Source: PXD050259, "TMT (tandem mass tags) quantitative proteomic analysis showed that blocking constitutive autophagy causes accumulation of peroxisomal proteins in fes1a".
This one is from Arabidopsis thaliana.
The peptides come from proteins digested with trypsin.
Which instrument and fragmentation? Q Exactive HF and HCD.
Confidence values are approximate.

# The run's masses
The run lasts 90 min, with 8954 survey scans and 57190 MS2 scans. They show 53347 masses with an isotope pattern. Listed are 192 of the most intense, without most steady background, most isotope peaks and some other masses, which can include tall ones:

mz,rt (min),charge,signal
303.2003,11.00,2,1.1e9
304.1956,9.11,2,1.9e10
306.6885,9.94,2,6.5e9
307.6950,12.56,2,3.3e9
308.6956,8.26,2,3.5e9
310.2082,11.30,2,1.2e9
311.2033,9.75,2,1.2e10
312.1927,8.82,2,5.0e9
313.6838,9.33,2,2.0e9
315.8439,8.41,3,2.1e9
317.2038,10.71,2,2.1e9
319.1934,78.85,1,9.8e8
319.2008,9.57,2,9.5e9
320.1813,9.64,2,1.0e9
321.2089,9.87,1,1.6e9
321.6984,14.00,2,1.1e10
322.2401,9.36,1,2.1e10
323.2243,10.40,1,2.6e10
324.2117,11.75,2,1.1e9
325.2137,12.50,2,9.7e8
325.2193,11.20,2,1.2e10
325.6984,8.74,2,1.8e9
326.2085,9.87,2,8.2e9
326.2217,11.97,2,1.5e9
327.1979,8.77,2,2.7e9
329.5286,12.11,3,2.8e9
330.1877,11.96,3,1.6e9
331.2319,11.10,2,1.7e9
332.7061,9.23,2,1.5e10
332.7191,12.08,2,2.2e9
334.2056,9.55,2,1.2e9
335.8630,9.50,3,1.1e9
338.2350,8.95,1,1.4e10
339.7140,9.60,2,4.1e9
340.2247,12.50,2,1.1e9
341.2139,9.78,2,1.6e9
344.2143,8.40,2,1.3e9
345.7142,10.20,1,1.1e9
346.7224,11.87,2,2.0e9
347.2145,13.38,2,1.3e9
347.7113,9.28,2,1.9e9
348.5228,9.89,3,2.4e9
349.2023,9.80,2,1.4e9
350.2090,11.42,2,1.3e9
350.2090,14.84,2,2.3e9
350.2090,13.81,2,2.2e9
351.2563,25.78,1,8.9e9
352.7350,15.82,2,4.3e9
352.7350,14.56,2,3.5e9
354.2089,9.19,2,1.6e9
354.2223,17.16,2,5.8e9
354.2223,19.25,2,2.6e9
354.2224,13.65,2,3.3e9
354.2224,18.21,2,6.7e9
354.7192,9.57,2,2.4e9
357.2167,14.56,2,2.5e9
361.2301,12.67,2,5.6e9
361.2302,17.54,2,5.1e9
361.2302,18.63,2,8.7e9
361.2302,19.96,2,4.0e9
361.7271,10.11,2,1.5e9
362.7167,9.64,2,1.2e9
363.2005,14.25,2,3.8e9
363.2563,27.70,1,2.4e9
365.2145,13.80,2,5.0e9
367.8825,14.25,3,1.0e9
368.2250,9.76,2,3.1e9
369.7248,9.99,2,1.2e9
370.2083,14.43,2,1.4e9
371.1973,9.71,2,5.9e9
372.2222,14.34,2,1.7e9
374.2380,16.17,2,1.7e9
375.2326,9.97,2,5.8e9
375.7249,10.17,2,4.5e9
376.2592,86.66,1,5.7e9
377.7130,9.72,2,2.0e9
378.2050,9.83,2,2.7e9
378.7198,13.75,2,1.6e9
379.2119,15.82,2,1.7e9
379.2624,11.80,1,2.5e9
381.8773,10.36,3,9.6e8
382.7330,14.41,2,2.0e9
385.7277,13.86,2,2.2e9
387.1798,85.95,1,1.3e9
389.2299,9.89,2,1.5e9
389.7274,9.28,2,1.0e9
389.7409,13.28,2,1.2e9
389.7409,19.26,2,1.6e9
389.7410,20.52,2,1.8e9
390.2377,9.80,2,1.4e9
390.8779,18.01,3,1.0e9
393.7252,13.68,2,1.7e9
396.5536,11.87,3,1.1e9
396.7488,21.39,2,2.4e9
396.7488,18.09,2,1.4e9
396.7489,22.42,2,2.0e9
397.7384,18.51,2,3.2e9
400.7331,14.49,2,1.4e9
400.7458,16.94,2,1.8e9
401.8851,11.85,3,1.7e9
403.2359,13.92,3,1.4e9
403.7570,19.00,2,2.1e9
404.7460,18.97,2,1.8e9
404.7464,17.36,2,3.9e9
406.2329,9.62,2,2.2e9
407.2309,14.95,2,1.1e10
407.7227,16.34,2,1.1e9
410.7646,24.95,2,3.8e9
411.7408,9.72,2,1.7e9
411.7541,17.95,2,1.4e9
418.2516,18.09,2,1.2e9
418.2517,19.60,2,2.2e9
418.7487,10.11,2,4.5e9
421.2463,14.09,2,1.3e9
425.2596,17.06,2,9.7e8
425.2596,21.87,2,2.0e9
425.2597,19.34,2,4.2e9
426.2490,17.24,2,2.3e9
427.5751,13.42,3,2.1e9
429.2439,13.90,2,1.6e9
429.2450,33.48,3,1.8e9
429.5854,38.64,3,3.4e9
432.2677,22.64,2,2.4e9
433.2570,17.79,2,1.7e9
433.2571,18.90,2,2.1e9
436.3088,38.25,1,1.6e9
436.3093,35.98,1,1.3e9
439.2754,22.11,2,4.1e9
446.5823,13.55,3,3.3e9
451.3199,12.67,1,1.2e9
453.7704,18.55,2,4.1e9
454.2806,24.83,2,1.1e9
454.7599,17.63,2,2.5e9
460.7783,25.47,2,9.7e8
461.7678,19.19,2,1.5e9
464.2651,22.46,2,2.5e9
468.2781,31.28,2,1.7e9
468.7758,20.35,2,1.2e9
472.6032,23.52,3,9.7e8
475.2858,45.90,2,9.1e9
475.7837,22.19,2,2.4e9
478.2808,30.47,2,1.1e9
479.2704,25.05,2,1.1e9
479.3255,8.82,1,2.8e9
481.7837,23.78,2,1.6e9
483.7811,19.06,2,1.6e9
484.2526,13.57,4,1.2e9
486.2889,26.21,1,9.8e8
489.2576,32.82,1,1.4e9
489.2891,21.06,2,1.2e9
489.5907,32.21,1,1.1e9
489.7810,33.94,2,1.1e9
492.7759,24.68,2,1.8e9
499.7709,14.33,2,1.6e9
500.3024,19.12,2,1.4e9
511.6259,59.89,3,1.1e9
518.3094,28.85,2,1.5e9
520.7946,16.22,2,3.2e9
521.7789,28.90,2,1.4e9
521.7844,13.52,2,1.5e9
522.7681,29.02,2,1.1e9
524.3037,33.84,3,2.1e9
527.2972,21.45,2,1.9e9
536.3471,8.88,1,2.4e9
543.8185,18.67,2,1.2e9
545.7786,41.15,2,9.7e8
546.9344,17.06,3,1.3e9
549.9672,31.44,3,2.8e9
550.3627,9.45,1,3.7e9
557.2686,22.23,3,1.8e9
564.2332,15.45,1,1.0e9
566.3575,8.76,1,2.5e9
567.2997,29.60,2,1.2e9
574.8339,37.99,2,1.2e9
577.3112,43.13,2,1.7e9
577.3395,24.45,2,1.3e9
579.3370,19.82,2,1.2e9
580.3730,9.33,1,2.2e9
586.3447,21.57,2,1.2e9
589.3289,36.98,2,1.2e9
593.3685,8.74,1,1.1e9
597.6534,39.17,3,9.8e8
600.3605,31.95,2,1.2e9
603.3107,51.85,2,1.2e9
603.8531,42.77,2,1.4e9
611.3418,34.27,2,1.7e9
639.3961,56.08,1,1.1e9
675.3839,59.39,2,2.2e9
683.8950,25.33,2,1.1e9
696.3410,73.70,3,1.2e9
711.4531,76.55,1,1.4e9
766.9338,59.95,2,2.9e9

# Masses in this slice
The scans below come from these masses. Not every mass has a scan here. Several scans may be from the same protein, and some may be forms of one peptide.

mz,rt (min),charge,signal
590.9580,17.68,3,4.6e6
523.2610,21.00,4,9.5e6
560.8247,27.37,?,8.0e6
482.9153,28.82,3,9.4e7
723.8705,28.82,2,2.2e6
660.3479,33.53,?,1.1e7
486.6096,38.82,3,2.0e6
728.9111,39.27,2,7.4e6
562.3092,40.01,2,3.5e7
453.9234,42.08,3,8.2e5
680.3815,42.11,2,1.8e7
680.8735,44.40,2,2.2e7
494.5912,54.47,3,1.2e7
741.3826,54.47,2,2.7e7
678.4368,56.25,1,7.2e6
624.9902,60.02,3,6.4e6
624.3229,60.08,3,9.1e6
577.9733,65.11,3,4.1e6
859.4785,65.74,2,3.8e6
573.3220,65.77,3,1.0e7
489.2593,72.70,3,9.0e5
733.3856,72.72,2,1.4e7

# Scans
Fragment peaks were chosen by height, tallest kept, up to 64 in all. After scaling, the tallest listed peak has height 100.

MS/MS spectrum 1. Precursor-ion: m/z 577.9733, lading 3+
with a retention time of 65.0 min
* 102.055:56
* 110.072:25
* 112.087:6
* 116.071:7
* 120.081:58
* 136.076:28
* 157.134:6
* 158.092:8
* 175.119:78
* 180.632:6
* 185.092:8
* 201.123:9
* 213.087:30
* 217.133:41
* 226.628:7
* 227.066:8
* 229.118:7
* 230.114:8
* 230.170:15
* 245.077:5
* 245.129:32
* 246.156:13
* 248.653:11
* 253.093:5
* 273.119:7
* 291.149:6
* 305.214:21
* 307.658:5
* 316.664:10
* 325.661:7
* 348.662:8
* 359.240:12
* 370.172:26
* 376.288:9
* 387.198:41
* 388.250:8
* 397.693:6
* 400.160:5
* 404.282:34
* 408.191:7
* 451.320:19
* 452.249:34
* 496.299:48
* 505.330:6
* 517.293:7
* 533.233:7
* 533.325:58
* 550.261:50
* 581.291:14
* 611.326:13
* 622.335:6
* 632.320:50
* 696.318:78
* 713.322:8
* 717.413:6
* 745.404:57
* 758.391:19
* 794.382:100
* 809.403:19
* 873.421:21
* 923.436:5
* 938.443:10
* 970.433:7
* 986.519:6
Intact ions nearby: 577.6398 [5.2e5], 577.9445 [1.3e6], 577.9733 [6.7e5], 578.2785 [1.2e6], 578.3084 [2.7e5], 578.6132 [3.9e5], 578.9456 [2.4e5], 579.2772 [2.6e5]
Peptide matches:
* (+304.21)-VEPDIDFDHIAR isolated at M+1 (confident)
Protein: AAA+ ATPase domain-containing protein (At4g27680, A0A178V5Z4)
Assignments:
* 175.119 = y1
* 246.156 = y2
* 359.240 = y3
* 496.299 = y4
* 248.653 = y4^2
* 611.326 = y5
* 758.391 = y6
* 873.421 = y7
* 404.282 = b1
* 533.325 = b2
* 745.404 = b4
* 158.092 = y1-NH3
* 376.288 = a1
* 505.330 = a2
* 717.413 = a4
* 400.160 = FDH internal
* 102.055 = imm(E)
* 110.072 = imm(H)
* 112.087 = imm(R-NH3)
* 120.081 = imm(F)
* 305.214 = intact tag

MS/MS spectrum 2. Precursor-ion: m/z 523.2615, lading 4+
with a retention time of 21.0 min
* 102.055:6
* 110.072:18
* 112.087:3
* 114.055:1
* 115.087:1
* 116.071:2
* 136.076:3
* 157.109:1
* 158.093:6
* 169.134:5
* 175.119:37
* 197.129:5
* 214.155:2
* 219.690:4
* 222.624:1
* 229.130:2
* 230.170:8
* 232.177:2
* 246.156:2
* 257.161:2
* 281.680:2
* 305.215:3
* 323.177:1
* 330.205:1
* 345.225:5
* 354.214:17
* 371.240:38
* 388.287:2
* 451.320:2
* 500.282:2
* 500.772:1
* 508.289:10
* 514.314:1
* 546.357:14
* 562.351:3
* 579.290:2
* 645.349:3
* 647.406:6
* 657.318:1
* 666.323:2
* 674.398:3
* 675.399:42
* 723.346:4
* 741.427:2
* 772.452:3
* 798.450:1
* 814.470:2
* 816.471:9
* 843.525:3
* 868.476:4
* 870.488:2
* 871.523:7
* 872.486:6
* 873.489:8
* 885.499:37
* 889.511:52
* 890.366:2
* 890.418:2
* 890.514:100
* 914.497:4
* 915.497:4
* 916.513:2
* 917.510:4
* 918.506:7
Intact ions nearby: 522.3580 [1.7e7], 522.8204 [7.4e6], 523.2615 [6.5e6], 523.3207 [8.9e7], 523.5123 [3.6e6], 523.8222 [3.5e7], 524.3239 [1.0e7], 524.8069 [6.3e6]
Peptide matches:
* (+304.21)-YRDTTSESSNHYVAR (confident)
Protein: Probable 2-oxoacid dependent dioxygenase (GSL-OH, Q9SKK4)
Assignments:
* 175.119 = y1
* 246.156 = y2
* 345.225 = y3
* 508.289 = y4
* 645.349 = y5
* 323.177 = y5^2
* 579.290 = b7^2
* 666.323 = b9^2
* 723.346 = b10^2
* 157.109 = y1-H2O
* 158.093 = y1-NH3
* 229.130 = y2-NH3
* 657.318 = b9-H2O^2
* 102.055 = imm(E)
* 110.072 = imm(H)
* 112.087 = imm(R-NH3)
* 136.076 = imm(Y)
* 305.215 = intact tag

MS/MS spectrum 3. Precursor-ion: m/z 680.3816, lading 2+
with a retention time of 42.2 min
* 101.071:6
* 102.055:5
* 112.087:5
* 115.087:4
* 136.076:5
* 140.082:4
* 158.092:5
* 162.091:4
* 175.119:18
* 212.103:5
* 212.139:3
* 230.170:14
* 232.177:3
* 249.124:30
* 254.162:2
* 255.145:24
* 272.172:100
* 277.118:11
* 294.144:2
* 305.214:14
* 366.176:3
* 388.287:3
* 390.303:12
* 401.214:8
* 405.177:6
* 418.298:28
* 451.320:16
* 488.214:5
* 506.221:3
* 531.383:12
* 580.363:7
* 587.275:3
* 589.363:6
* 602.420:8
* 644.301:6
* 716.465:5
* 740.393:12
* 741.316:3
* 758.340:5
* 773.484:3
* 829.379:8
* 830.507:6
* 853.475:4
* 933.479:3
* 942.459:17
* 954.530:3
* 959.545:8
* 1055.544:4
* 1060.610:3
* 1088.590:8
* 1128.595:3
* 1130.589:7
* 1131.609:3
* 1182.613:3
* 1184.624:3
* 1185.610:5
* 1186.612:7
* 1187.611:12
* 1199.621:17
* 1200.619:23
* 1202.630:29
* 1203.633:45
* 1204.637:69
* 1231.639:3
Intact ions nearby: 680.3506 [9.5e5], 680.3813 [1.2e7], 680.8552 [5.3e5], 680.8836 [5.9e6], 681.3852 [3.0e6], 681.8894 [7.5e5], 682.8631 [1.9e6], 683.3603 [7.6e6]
Peptide matches:
* (+304.21)-ILANGGEEPR (confident)
Protein: Probable 2-oxoacid dependent dioxygenase (GSL-OH, Q9SKK4)
Assignments:
* 175.119 = y1
* 272.172 = y2
* 401.214 = y3
* 587.275 = y5
* 294.144 = y5^2
* 644.301 = y6
* 758.340 = y7
* 829.379 = y8
* 942.459 = y9
* 418.298 = b1
* 531.383 = b2
* 602.420 = b3
* 716.465 = b4
* 773.484 = b5
* 830.507 = b6
* 959.545 = b7
* 1088.590 = b8
* 158.092 = y1-NH3
* 254.162 = y2-H2O
* 255.145 = y2-NH3
* 741.316 = y7-NH3
* 390.303 = a1
* 102.055 = imm(E)
* 112.087 = imm(R-NH3)
* 305.214 = intact tag

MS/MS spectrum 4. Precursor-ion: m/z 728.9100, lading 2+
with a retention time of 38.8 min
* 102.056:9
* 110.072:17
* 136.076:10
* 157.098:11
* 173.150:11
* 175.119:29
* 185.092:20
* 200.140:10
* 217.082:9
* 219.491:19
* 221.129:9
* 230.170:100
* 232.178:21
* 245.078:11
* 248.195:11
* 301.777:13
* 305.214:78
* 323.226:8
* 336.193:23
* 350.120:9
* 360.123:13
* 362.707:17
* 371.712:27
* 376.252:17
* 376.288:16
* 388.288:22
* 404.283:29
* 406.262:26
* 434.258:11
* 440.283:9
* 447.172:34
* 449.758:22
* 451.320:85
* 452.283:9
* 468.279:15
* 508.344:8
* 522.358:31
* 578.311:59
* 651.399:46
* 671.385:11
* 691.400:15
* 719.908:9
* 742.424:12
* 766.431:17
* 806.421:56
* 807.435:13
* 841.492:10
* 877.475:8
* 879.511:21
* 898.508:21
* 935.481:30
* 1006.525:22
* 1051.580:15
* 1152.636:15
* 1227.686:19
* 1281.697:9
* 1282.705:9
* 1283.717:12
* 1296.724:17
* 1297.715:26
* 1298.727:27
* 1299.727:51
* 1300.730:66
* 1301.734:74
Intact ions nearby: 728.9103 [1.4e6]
Peptide matches:
* (+304.21)-TGDLDEAK(+304.21) (confident)
Protein: Small ribosomal subunit protein mS80 (rPPR6) (At3g02650, P0C896)
Assignments:
* 451.320 = y1
* 522.358 = y2
* 651.399 = y3
* 766.431 = y4
* 879.511 = y5
* 406.262 = b1
* 578.311 = b3
* 691.400 = b4
* 806.421 = b5
* 719.908 = precursor-H2O^2
* 102.056 = imm(E)
* 305.214 = intact tag

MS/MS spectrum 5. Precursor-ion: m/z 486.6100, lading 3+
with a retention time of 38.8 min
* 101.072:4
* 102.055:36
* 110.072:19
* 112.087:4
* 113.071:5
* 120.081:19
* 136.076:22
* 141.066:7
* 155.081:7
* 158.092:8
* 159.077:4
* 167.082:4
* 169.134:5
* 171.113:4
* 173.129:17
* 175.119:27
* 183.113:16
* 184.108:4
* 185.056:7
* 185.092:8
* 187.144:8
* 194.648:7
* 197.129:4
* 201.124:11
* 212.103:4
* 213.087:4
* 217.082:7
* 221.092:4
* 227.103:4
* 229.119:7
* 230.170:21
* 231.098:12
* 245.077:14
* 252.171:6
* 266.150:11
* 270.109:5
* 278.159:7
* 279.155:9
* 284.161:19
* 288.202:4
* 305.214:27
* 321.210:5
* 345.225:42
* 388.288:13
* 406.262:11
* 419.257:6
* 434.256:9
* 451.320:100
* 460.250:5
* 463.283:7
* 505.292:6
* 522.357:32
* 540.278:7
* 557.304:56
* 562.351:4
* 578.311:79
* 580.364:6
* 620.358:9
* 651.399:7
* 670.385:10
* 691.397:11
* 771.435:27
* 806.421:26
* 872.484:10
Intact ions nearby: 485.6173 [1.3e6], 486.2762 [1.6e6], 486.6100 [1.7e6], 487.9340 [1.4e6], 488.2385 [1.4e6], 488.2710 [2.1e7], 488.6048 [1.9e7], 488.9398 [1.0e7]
Peptide matches:
* (+304.21)-TGDLDEAK(+304.21) isolated at M+1 (confident)
Protein: Small ribosomal subunit protein mS80 (rPPR6) (At3g02650, P0C896)
Assignments:
* 451.320 = y1
* 522.357 = y2
* 651.399 = y3
* 406.262 = b1
* 463.283 = b2
* 578.311 = b3
* 691.397 = b4
* 806.421 = b5
* 102.055 = imm(E)
* 305.214 = intact tag

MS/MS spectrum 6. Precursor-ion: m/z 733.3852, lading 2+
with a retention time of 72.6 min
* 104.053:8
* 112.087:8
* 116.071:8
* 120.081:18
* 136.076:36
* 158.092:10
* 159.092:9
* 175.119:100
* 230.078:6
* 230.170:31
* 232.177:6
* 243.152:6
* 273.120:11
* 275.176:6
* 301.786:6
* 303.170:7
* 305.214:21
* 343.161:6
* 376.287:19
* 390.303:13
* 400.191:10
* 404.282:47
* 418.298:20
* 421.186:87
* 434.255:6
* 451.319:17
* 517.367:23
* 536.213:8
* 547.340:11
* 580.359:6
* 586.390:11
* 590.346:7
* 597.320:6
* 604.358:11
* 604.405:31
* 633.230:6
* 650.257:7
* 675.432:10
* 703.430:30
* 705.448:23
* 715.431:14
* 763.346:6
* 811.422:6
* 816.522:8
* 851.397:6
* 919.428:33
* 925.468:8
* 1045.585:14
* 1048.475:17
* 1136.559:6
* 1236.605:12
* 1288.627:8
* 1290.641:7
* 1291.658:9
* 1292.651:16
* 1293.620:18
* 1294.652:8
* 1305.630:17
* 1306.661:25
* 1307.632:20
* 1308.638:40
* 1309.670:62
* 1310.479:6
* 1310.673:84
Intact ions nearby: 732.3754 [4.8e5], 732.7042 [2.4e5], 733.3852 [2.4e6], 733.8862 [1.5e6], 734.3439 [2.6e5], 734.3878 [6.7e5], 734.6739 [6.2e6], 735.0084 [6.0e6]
Peptide matches:
* (+304.21)-LEGVINDMDR (confident)
Protein: Eukaryotic translation initiation factor 3 subunit L (Q8H152)
Assignments:
* 175.119 = y1
* 421.186 = y3
* 536.213 = y4
* 650.257 = y5
* 763.346 = y6
* 919.428 = y8
* 1048.475 = y9
* 418.298 = b1
* 547.340 = b2
* 604.358 = b3
* 703.430 = b4
* 816.522 = b5
* 1045.585 = b7
* 1291.658 = b9
* 158.092 = y1-NH3
* 273.120 = y2-NH3
* 633.230 = y5-NH3
* 390.303 = a1
* 675.432 = a4
* 343.161 = IND internal
* 104.053 = imm(M)
* 112.087 = imm(R-NH3)
* 305.214 = intact tag

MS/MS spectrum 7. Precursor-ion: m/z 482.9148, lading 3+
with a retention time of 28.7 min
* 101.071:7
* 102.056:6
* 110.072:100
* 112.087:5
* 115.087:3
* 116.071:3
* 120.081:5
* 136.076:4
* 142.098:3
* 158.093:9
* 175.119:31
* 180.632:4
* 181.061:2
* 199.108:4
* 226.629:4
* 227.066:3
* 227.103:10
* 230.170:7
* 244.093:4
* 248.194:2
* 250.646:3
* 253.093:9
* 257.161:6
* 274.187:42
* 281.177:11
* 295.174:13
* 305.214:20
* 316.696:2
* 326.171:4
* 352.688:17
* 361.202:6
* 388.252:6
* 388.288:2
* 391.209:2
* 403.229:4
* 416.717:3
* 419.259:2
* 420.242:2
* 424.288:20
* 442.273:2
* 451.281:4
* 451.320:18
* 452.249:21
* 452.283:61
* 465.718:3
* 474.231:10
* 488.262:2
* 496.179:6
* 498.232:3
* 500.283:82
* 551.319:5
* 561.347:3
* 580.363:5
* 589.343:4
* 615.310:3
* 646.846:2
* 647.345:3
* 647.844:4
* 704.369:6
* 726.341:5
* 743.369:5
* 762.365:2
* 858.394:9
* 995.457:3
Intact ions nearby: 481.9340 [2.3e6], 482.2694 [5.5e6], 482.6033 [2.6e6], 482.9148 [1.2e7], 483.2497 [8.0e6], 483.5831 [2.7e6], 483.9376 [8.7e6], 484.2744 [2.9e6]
Peptide matches:
* (+304.21)-FHDQDPEVR (confident)
Protein: Probable 2-oxoacid dependent dioxygenase (GSL-OH, Q9SKK4)
Assignments:
* 175.119 = y1
* 274.187 = y2
* 403.229 = y3
* 500.283 = y4
* 250.646 = y4^2
* 615.310 = y5
* 743.369 = y6
* 858.394 = y7
* 995.457 = y8
* 498.232 = y8^2
* 452.283 = b1
* 589.343 = b2
* 295.174 = b2^2
* 704.369 = b3
* 352.688 = b3^2
* 416.717 = b4^2
* 474.231 = b5^2
* 158.093 = y1-NH3
* 257.161 = y2-NH3
* 726.341 = y6-NH3
* 465.718 = b5-NH3^2
* 424.288 = a1
* 561.347 = a2
* 199.108 = PE-CO internal
* 227.103 = PE internal
* 244.093 = DQ internal
* 253.093 = HD internal
* 326.171 = PEV internal
* 496.179 = HDQD internal
* 101.071 = imm(Q)
* 102.056 = imm(E)
* 110.072 = imm(H)
* 112.087 = imm(R-NH3)
* 120.081 = imm(F)
* 305.214 = intact tag

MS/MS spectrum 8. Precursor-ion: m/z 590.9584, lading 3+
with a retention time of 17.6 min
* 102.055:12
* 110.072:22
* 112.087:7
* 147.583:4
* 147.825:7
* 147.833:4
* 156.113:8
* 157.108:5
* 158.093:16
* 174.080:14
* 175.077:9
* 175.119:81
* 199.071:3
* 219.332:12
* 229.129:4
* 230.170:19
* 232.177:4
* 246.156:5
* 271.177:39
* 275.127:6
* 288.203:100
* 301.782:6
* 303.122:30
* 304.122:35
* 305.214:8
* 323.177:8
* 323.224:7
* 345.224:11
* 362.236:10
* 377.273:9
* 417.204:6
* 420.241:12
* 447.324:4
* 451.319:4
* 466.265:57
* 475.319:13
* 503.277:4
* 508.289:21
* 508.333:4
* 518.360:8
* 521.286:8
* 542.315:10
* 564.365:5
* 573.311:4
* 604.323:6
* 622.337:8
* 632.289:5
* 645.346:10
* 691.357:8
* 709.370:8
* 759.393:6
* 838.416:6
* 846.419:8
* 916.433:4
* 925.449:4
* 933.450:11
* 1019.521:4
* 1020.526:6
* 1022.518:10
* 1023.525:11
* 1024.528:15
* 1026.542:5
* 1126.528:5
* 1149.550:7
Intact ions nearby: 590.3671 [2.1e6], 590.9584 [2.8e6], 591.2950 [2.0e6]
Compared with scan 2, this peptide measures about 319.16 Da lighter. The peaks in common include that scan's y1, y2, y3, y4, y5 and y5^2.
Peptide matches:
* (+304.21)-DTTSESSNHYVAR (confident)
Protein: Probable 2-oxoacid dependent dioxygenase (GSL-OH, Q9SKK4)
Assignments:
* 175.119 = y1
* 246.156 = y2
* 345.224 = y3
* 508.289 = y4
* 645.346 = y5
* 323.177 = y5^2
* 759.393 = y6
* 846.419 = y7
* 933.450 = y8
* 1149.550 = y10
* 420.241 = b1
* 521.286 = b2
* 622.337 = b3
* 709.370 = b4
* 838.416 = b5
* 925.449 = b6
* 1126.528 = b8
* 632.289 = b9^2
* 157.108 = y1-H2O
* 158.093 = y1-NH3
* 229.129 = y2-NH3
* 916.433 = y8-NH3
* 503.277 = b2-H2O
* 604.323 = b3-H2O
* 691.357 = b4-H2O
* 102.055 = imm(E)
* 110.072 = imm(H)
* 112.087 = imm(R-NH3)
* 305.214 = intact tag

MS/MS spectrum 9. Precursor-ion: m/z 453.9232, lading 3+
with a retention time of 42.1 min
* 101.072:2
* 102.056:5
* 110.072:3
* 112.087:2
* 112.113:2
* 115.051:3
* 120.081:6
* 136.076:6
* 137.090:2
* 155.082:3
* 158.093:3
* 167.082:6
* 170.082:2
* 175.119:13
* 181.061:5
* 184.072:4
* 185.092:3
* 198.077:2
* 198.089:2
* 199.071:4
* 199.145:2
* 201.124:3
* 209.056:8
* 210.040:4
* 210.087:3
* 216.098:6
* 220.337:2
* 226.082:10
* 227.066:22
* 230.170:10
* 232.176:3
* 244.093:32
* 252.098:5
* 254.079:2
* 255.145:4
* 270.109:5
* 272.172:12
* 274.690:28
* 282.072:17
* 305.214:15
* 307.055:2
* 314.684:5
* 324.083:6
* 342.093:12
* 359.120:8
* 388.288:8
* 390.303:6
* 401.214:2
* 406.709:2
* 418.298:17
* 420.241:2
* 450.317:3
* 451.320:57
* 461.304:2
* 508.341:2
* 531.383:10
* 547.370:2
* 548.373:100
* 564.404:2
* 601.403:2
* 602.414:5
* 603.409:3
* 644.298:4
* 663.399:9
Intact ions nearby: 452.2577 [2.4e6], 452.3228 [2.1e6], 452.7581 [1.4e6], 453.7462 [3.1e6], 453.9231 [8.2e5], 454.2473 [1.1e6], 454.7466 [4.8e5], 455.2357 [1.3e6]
Same neutral mass as scan 3, in a different charge state and at about the same time. Recurring here: that scan's b1, b2, b3, y1, y2, y3 and y6.
Peptide matches:
* (+304.21)-ILANGGEEPR (probable)
Protein: Probable 2-oxoacid dependent dioxygenase (GSL-OH, Q9SKK4)
Assignments:
* 175.119 = y1
* 272.172 = y2
* 401.214 = y3
* 644.298 = y6
* 418.298 = b1
* 531.383 = b2
* 602.414 = b3
* 158.093 = y1-NH3
* 255.145 = y2-NH3
* 390.303 = a1
* 102.056 = imm(E)
* 112.087 = imm(R-NH3)
* 305.214 = intact tag

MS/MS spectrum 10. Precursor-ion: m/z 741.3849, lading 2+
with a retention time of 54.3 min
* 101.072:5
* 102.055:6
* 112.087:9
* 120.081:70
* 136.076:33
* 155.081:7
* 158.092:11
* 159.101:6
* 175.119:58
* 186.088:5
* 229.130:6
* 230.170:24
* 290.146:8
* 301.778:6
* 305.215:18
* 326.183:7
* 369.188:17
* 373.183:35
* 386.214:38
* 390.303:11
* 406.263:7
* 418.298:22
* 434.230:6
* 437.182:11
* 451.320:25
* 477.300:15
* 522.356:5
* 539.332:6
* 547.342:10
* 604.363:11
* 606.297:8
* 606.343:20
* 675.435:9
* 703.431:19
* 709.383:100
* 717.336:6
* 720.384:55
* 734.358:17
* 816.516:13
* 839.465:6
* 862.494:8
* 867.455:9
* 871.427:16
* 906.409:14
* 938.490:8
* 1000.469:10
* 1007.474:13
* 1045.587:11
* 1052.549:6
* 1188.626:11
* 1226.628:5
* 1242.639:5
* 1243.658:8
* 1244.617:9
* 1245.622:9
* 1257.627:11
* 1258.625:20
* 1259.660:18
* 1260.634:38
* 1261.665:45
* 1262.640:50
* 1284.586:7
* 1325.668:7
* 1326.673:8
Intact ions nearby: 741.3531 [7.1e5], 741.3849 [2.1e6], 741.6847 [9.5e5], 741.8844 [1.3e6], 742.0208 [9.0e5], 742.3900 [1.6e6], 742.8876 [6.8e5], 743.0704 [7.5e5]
Relative to scan 6, this peptide measures about 16.00 Da heavier. The peaks in common include scan 6's b1, b2, b3, b4, b5, b7 and y1. Shifted by that mass: that scan's y3 to 437.182.
Peptide matches:
* (+304.21)-LEGVINDM(+15.99)DR (confident)
Protein: Eukaryotic translation initiation factor 3 subunit L (Q8H152)
Assignments:
* 175.119 = y1
* 290.146 = y2
* 437.182 = y3
* 418.298 = b1
* 547.342 = b2
* 604.363 = b3
* 703.431 = b4
* 816.516 = b5
* 1045.587 = b7
* 158.092 = y1-NH3
* 373.183 = y3-CH4SO
* 871.427 = y8-CH4SO
* 1000.469 = y9-CH4SO
* 390.303 = a1
* 675.435 = a4
* 709.383 = precursor-CH4SO^2
* 102.055 = imm(E)
* 112.087 = imm(R-NH3)
* 305.215 = intact tag
Probably mixed in: (+304.21)-TAENFANYTGDQGYPGGR/3 at m/z 741.35, with y4 386.214, b2 477.300, y6 606.297, b3 606.343, b4 720.384, y7 734.358, b5 867.455, y9 906.409, b6 938.490

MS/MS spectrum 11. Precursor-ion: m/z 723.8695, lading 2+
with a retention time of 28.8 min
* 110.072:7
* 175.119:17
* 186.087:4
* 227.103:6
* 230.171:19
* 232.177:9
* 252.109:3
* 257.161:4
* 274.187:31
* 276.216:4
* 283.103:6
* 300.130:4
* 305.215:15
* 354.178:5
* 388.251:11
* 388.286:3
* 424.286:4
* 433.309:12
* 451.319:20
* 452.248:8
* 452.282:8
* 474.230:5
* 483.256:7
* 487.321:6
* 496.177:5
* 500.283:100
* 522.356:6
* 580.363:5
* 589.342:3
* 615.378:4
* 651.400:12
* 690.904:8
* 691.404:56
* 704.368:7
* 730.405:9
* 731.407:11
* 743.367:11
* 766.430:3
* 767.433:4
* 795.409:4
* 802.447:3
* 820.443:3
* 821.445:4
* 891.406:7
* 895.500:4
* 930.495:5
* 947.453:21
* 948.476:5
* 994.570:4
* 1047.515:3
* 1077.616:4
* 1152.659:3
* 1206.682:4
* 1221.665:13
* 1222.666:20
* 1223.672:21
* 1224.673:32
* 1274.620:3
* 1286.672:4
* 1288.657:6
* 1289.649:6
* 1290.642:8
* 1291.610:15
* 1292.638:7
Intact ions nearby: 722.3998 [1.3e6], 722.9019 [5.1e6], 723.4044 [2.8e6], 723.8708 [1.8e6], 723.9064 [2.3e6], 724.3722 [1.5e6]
The same neutral mass as scan 7, in a different charge state and at about the same time. Recurring here: that scan's b1, b2, b3, b5^2, y1, y2, y4 and y6.
Peptide matches:
* (+304.21)-FHDQDPEVR (confident)
Protein: Probable 2-oxoacid dependent dioxygenase (GSL-OH, Q9SKK4)
Assignments:
* 175.119 = y1
* 274.187 = y2
* 500.283 = y4
* 743.367 = y6
* 452.282 = b1
* 589.342 = b2
* 704.368 = b3
* 947.453 = b5
* 474.230 = b5^2
* 257.161 = y2-NH3
* 483.256 = y4-NH3
* 424.286 = a1
* 496.177 = HDQD internal
* 110.072 = imm(H)
* 305.215 = intact tag

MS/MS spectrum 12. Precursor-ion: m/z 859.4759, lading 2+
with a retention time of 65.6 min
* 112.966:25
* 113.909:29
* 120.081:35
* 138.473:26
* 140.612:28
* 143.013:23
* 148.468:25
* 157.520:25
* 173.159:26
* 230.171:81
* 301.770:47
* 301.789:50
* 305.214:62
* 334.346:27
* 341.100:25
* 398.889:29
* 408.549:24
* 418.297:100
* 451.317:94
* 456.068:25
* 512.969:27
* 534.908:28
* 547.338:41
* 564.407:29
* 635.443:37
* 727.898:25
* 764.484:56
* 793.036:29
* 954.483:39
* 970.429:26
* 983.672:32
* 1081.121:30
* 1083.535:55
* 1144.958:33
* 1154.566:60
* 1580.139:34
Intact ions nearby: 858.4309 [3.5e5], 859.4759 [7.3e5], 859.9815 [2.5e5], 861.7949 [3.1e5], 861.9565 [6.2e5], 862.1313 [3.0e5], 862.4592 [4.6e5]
Peptide matches:
* (+304.21)-IEEYDEALK(+304.21) (confident)
Protein: Small ribosomal subunit protein mS80 (rPPR6) (At3g02650, P0C896)
Assignments:
* 451.317 = y1
* 564.407 = y2
* 635.443 = y3
* 764.484 = y4
* 418.297 = b1
* 547.338 = b2
* 954.483 = b5
* 1083.535 = b6
* 1154.566 = b7
* 305.214 = intact tag

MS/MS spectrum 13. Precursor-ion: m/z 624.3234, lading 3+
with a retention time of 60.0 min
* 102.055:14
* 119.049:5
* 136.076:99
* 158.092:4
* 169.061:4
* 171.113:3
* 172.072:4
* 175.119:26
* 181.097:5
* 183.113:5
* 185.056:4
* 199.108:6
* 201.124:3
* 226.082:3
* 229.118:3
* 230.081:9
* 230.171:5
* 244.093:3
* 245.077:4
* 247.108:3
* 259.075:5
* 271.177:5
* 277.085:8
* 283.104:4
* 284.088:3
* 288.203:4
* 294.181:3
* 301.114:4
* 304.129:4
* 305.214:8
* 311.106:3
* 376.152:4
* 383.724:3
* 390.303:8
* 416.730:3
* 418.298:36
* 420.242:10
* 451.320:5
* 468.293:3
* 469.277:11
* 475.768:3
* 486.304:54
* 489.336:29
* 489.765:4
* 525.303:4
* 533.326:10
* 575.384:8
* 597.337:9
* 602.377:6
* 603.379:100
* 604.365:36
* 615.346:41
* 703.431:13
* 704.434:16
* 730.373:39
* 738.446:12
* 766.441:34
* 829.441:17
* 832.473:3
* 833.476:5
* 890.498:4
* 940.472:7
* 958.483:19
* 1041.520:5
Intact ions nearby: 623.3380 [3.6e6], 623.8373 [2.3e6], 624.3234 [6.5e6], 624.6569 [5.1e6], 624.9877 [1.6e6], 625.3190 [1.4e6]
Peptide matches:
* (+304.21)-LANYM(+15.99)EVDEPTLR (confident)
Protein: Eukaryotic translation initiation factor 3 subunit L (Q8H152)
Assignments:
* 175.119 = y1
* 288.203 = y2
* 486.304 = y4
* 615.346 = y5
* 730.373 = y6
* 829.441 = y7
* 958.483 = y8
* 418.298 = b1
* 489.336 = b2
* 603.379 = b3
* 766.441 = b4
* 158.092 = y1-NH3
* 271.177 = y2-NH3
* 468.293 = y4-H2O
* 469.277 = y4-NH3
* 597.337 = y5-H2O
* 940.472 = y8-H2O
* 1041.520 = y9-CH4SO
* 390.303 = a1
* 575.384 = a3
* 738.446 = a4
* 171.113 = PT-CO internal
* 181.097 = PT-H2O internal
* 199.108 = PT internal
* 201.124 = EV-CO internal
* 229.118 = EV internal
* 245.077 = DE internal
* 259.075 = M(+15.99)E-H2O internal
* 277.085 = M(+15.99)E internal
* 311.106 = YM(+15.99) internal
* 376.152 = M(+15.99)EV internal
* 102.055 = imm(E)
* 136.076 = imm(Y)
* 305.214 = intact tag

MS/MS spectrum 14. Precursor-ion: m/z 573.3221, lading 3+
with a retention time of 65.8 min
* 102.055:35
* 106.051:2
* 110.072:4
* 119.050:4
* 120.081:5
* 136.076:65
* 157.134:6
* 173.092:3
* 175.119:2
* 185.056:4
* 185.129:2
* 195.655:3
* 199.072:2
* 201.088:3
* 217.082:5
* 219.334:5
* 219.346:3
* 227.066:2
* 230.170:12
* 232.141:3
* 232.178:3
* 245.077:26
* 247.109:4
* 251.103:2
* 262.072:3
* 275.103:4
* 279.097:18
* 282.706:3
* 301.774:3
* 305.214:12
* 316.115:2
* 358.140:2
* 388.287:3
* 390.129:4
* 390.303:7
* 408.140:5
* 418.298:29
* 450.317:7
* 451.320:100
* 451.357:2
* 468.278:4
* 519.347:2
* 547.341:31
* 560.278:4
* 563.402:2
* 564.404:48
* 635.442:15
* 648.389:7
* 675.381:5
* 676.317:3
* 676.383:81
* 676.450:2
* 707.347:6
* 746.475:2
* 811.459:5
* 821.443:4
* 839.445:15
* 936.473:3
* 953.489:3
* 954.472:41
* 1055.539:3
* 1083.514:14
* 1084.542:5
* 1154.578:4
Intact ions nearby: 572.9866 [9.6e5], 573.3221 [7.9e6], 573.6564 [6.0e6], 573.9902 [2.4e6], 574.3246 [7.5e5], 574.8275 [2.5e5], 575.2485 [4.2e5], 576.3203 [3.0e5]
The same neutral mass as scan 12, in a different charge state and at about the same time. Shared peaks include that scan's b1, b2, b5, b6, y1, y2 and y3.
Peptide matches:
* (+304.21)-IEEYDEALK(+304.21) (confident)
Protein: Small ribosomal subunit protein mS80 (rPPR6) (At3g02650, P0C896)
Assignments:
* 451.320 = y1
* 564.404 = y2
* 282.706 = y2^2
* 635.442 = y3
* 418.298 = b1
* 547.341 = b2
* 676.383 = b3
* 839.445 = b4
* 954.472 = b5
* 1083.514 = b6
* 746.475 = y4-H2O
* 821.443 = b4-H2O
* 390.303 = a1
* 519.347 = a2
* 648.389 = a3
* 157.134 = AL-CO internal
* 173.092 = EA-CO internal
* 185.129 = AL internal
* 201.088 = EA internal
* 217.082 = DE-CO internal
* 227.066 = DE-H2O internal
* 245.077 = DE internal
* 251.103 = YD-CO internal
* 279.097 = YD internal
* 316.115 = DEA internal
* 390.129 = EYD-H2O internal
* 408.140 = EYD internal
* 102.055 = imm(E)
* 136.076 = imm(Y)
* 305.214 = intact tag

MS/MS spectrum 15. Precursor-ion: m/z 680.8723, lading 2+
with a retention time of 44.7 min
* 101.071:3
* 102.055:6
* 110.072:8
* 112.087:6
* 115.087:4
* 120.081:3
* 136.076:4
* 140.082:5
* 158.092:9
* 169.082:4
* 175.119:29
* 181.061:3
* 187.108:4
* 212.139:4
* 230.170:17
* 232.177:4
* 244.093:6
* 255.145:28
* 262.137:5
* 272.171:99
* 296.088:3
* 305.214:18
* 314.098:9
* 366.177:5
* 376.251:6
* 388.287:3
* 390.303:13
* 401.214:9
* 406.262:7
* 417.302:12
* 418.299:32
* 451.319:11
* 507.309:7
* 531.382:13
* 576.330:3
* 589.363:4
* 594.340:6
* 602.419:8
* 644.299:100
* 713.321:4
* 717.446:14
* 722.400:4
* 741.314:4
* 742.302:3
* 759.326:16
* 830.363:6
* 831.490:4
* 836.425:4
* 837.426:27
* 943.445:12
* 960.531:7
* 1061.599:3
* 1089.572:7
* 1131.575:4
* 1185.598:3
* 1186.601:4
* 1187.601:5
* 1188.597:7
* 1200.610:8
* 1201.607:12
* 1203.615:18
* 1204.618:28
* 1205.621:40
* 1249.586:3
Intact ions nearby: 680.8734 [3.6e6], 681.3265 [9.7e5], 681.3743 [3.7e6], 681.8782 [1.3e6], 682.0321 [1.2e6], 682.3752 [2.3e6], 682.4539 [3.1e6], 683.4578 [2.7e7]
Compared with scan 3, the neutral mass is about 0.98 Da heavier. The peaks in common include scan 3's b1, b2, b3, y1, y2, y3 and y6. Shifted by that mass: that scan's b4 to 717.446, b6 to 831.490, b7 to 960.531, b8 to 1089.572, y7 to 759.326.
Peptide matches:
* (+304.21)-ILAN(+0.98)GGEEPR (confident)
Protein: Probable 2-oxoacid dependent dioxygenase (GSL-OH, Q9SKK4)
Assignments:
* 175.119 = y1
* 272.171 = y2
* 401.214 = y3
* 644.299 = y6
* 759.326 = y7
* 830.363 = y8
* 943.445 = y9
* 418.299 = b1
* 531.382 = b2
* 602.419 = b3
* 717.446 = b4
* 831.490 = b6
* 960.531 = b7
* 1089.572 = b8
* 158.092 = y1-NH3
* 255.145 = y2-NH3
* 741.314 = y7-H2O
* 742.302 = y7-NH3
* 390.303 = a1
* 244.093 = AN(+0.98)G internal
* 102.055 = imm(E)
* 112.087 = imm(R-NH3)
* 305.214 = intact tag

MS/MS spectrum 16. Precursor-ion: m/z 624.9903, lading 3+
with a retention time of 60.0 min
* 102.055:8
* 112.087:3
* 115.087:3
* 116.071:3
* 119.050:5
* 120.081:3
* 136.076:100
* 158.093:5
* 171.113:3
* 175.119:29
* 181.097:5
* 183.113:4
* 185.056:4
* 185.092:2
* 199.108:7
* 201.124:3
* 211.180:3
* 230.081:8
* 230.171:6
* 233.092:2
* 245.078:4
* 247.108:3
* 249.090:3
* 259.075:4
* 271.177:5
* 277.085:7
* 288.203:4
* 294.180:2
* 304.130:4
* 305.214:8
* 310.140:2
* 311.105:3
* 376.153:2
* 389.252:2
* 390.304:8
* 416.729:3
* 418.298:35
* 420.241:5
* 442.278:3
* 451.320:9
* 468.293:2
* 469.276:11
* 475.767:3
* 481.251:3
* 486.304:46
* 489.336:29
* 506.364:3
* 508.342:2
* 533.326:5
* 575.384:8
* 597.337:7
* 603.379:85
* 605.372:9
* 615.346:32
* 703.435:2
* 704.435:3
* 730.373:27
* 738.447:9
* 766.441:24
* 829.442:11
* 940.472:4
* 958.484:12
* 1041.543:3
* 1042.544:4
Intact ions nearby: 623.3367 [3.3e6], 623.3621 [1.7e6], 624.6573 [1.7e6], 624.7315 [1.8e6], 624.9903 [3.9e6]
Peptide matches:
* (+304.21)-LANYM(+15.99)EVDEPTLR isolated at M+2 (confident)
Protein: Eukaryotic translation initiation factor 3 subunit L (Q8H152)
Assignments:
* 175.119 = y1
* 288.203 = y2
* 389.252 = y3
* 486.304 = y4
* 615.346 = y5
* 730.373 = y6
* 829.442 = y7
* 958.484 = y8
* 418.298 = b1
* 489.336 = b2
* 603.379 = b3
* 766.441 = b4
* 158.093 = y1-NH3
* 271.177 = y2-NH3
* 468.293 = y4-H2O
* 469.276 = y4-NH3
* 597.337 = y5-H2O
* 940.472 = y8-H2O
* 390.304 = a1
* 575.384 = a3
* 738.447 = a4
* 171.113 = PT-CO internal
* 181.097 = PT-H2O internal
* 199.108 = PT internal
* 245.078 = DE internal
* 249.090 = M(+15.99)E-CO internal
* 259.075 = M(+15.99)E-H2O internal
* 277.085 = M(+15.99)E internal
* 311.105 = YM(+15.99) internal
* 376.153 = M(+15.99)EV internal
* 102.055 = imm(E)
* 112.087 = imm(R-NH3)
* 136.076 = imm(Y)
* 305.214 = intact tag

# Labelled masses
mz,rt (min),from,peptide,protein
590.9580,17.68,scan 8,(+304.21)-DTTSESSNHYVAR,GSL-OH
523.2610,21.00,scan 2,(+304.21)-YRDTTSESSNHYVAR,GSL-OH
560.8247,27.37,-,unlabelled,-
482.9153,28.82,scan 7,(+304.21)-FHDQDPEVR,GSL-OH
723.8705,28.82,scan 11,(+304.21)-FHDQDPEVR,GSL-OH
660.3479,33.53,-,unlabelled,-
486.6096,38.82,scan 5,(+304.21)-TGDLDEAK(+304.21) isolated at M+1,At3g02650
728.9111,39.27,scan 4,(+304.21)-TGDLDEAK(+304.21),At3g02650
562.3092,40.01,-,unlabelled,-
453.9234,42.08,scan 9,(+304.21)-ILANGGEEPR,GSL-OH
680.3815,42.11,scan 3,(+304.21)-ILANGGEEPR,GSL-OH
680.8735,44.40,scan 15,(+304.21)-ILAN(+0.98)GGEEPR,GSL-OH
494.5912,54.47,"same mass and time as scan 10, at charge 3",(+304.21)-LEGVINDM(+15.99)DR,Eukaryotic translation initiation factor 3 subunit L (Q8H152)
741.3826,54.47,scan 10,(+304.21)-LEGVINDM(+15.99)DR,Eukaryotic translation initiation factor 3 subunit L (Q8H152)
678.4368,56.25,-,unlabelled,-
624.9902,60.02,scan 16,(+304.21)-LANYM(+15.99)EVDEPTLR isolated at M+2,Eukaryotic translation initiation factor 3 subunit L (Q8H152)
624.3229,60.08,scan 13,(+304.21)-LANYM(+15.99)EVDEPTLR,Eukaryotic translation initiation factor 3 subunit L (Q8H152)
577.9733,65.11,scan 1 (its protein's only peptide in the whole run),(+304.21)-VEPDIDFDHIAR isolated at M+1,AAA+ ATPase domain-containing protein (A0A178V5Z4) (rests on one peptide)
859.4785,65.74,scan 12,(+304.21)-IEEYDEALK(+304.21),At3g02650
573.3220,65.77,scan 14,(+304.21)-IEEYDEALK(+304.21),At3g02650
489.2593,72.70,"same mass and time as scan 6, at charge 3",(+304.21)-LEGVINDMDR,Eukaryotic translation initiation factor 3 subunit L (Q8H152)
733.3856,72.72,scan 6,(+304.21)-LEGVINDMDR,Eukaryotic translation initiation factor 3 subunit L (Q8H152)

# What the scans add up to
- Scans 2, 3, 7, 8, 9, 11 and 15: 4 peptides of Probable 2-oxoacid dependent dioxygenase (GSL-OH, Q9SKK4). These scans cover residues 109-117, 289-298 and 332-346 of its 359 residues.
- Scans 4, 5, 12 and 14: 2 peptides of Small ribosomal subunit protein mS80 (rPPR6) (At3g02650, P0C896). These scans cover residues 420-427 and 490-498 of its 576 residues.
- Scans 6, 10, 13 and 16: 2 peptides of Eukaryotic translation initiation factor 3 subunit L (Q8H152). These scans cover residues 433-445 and 501-510 of its 514 residues.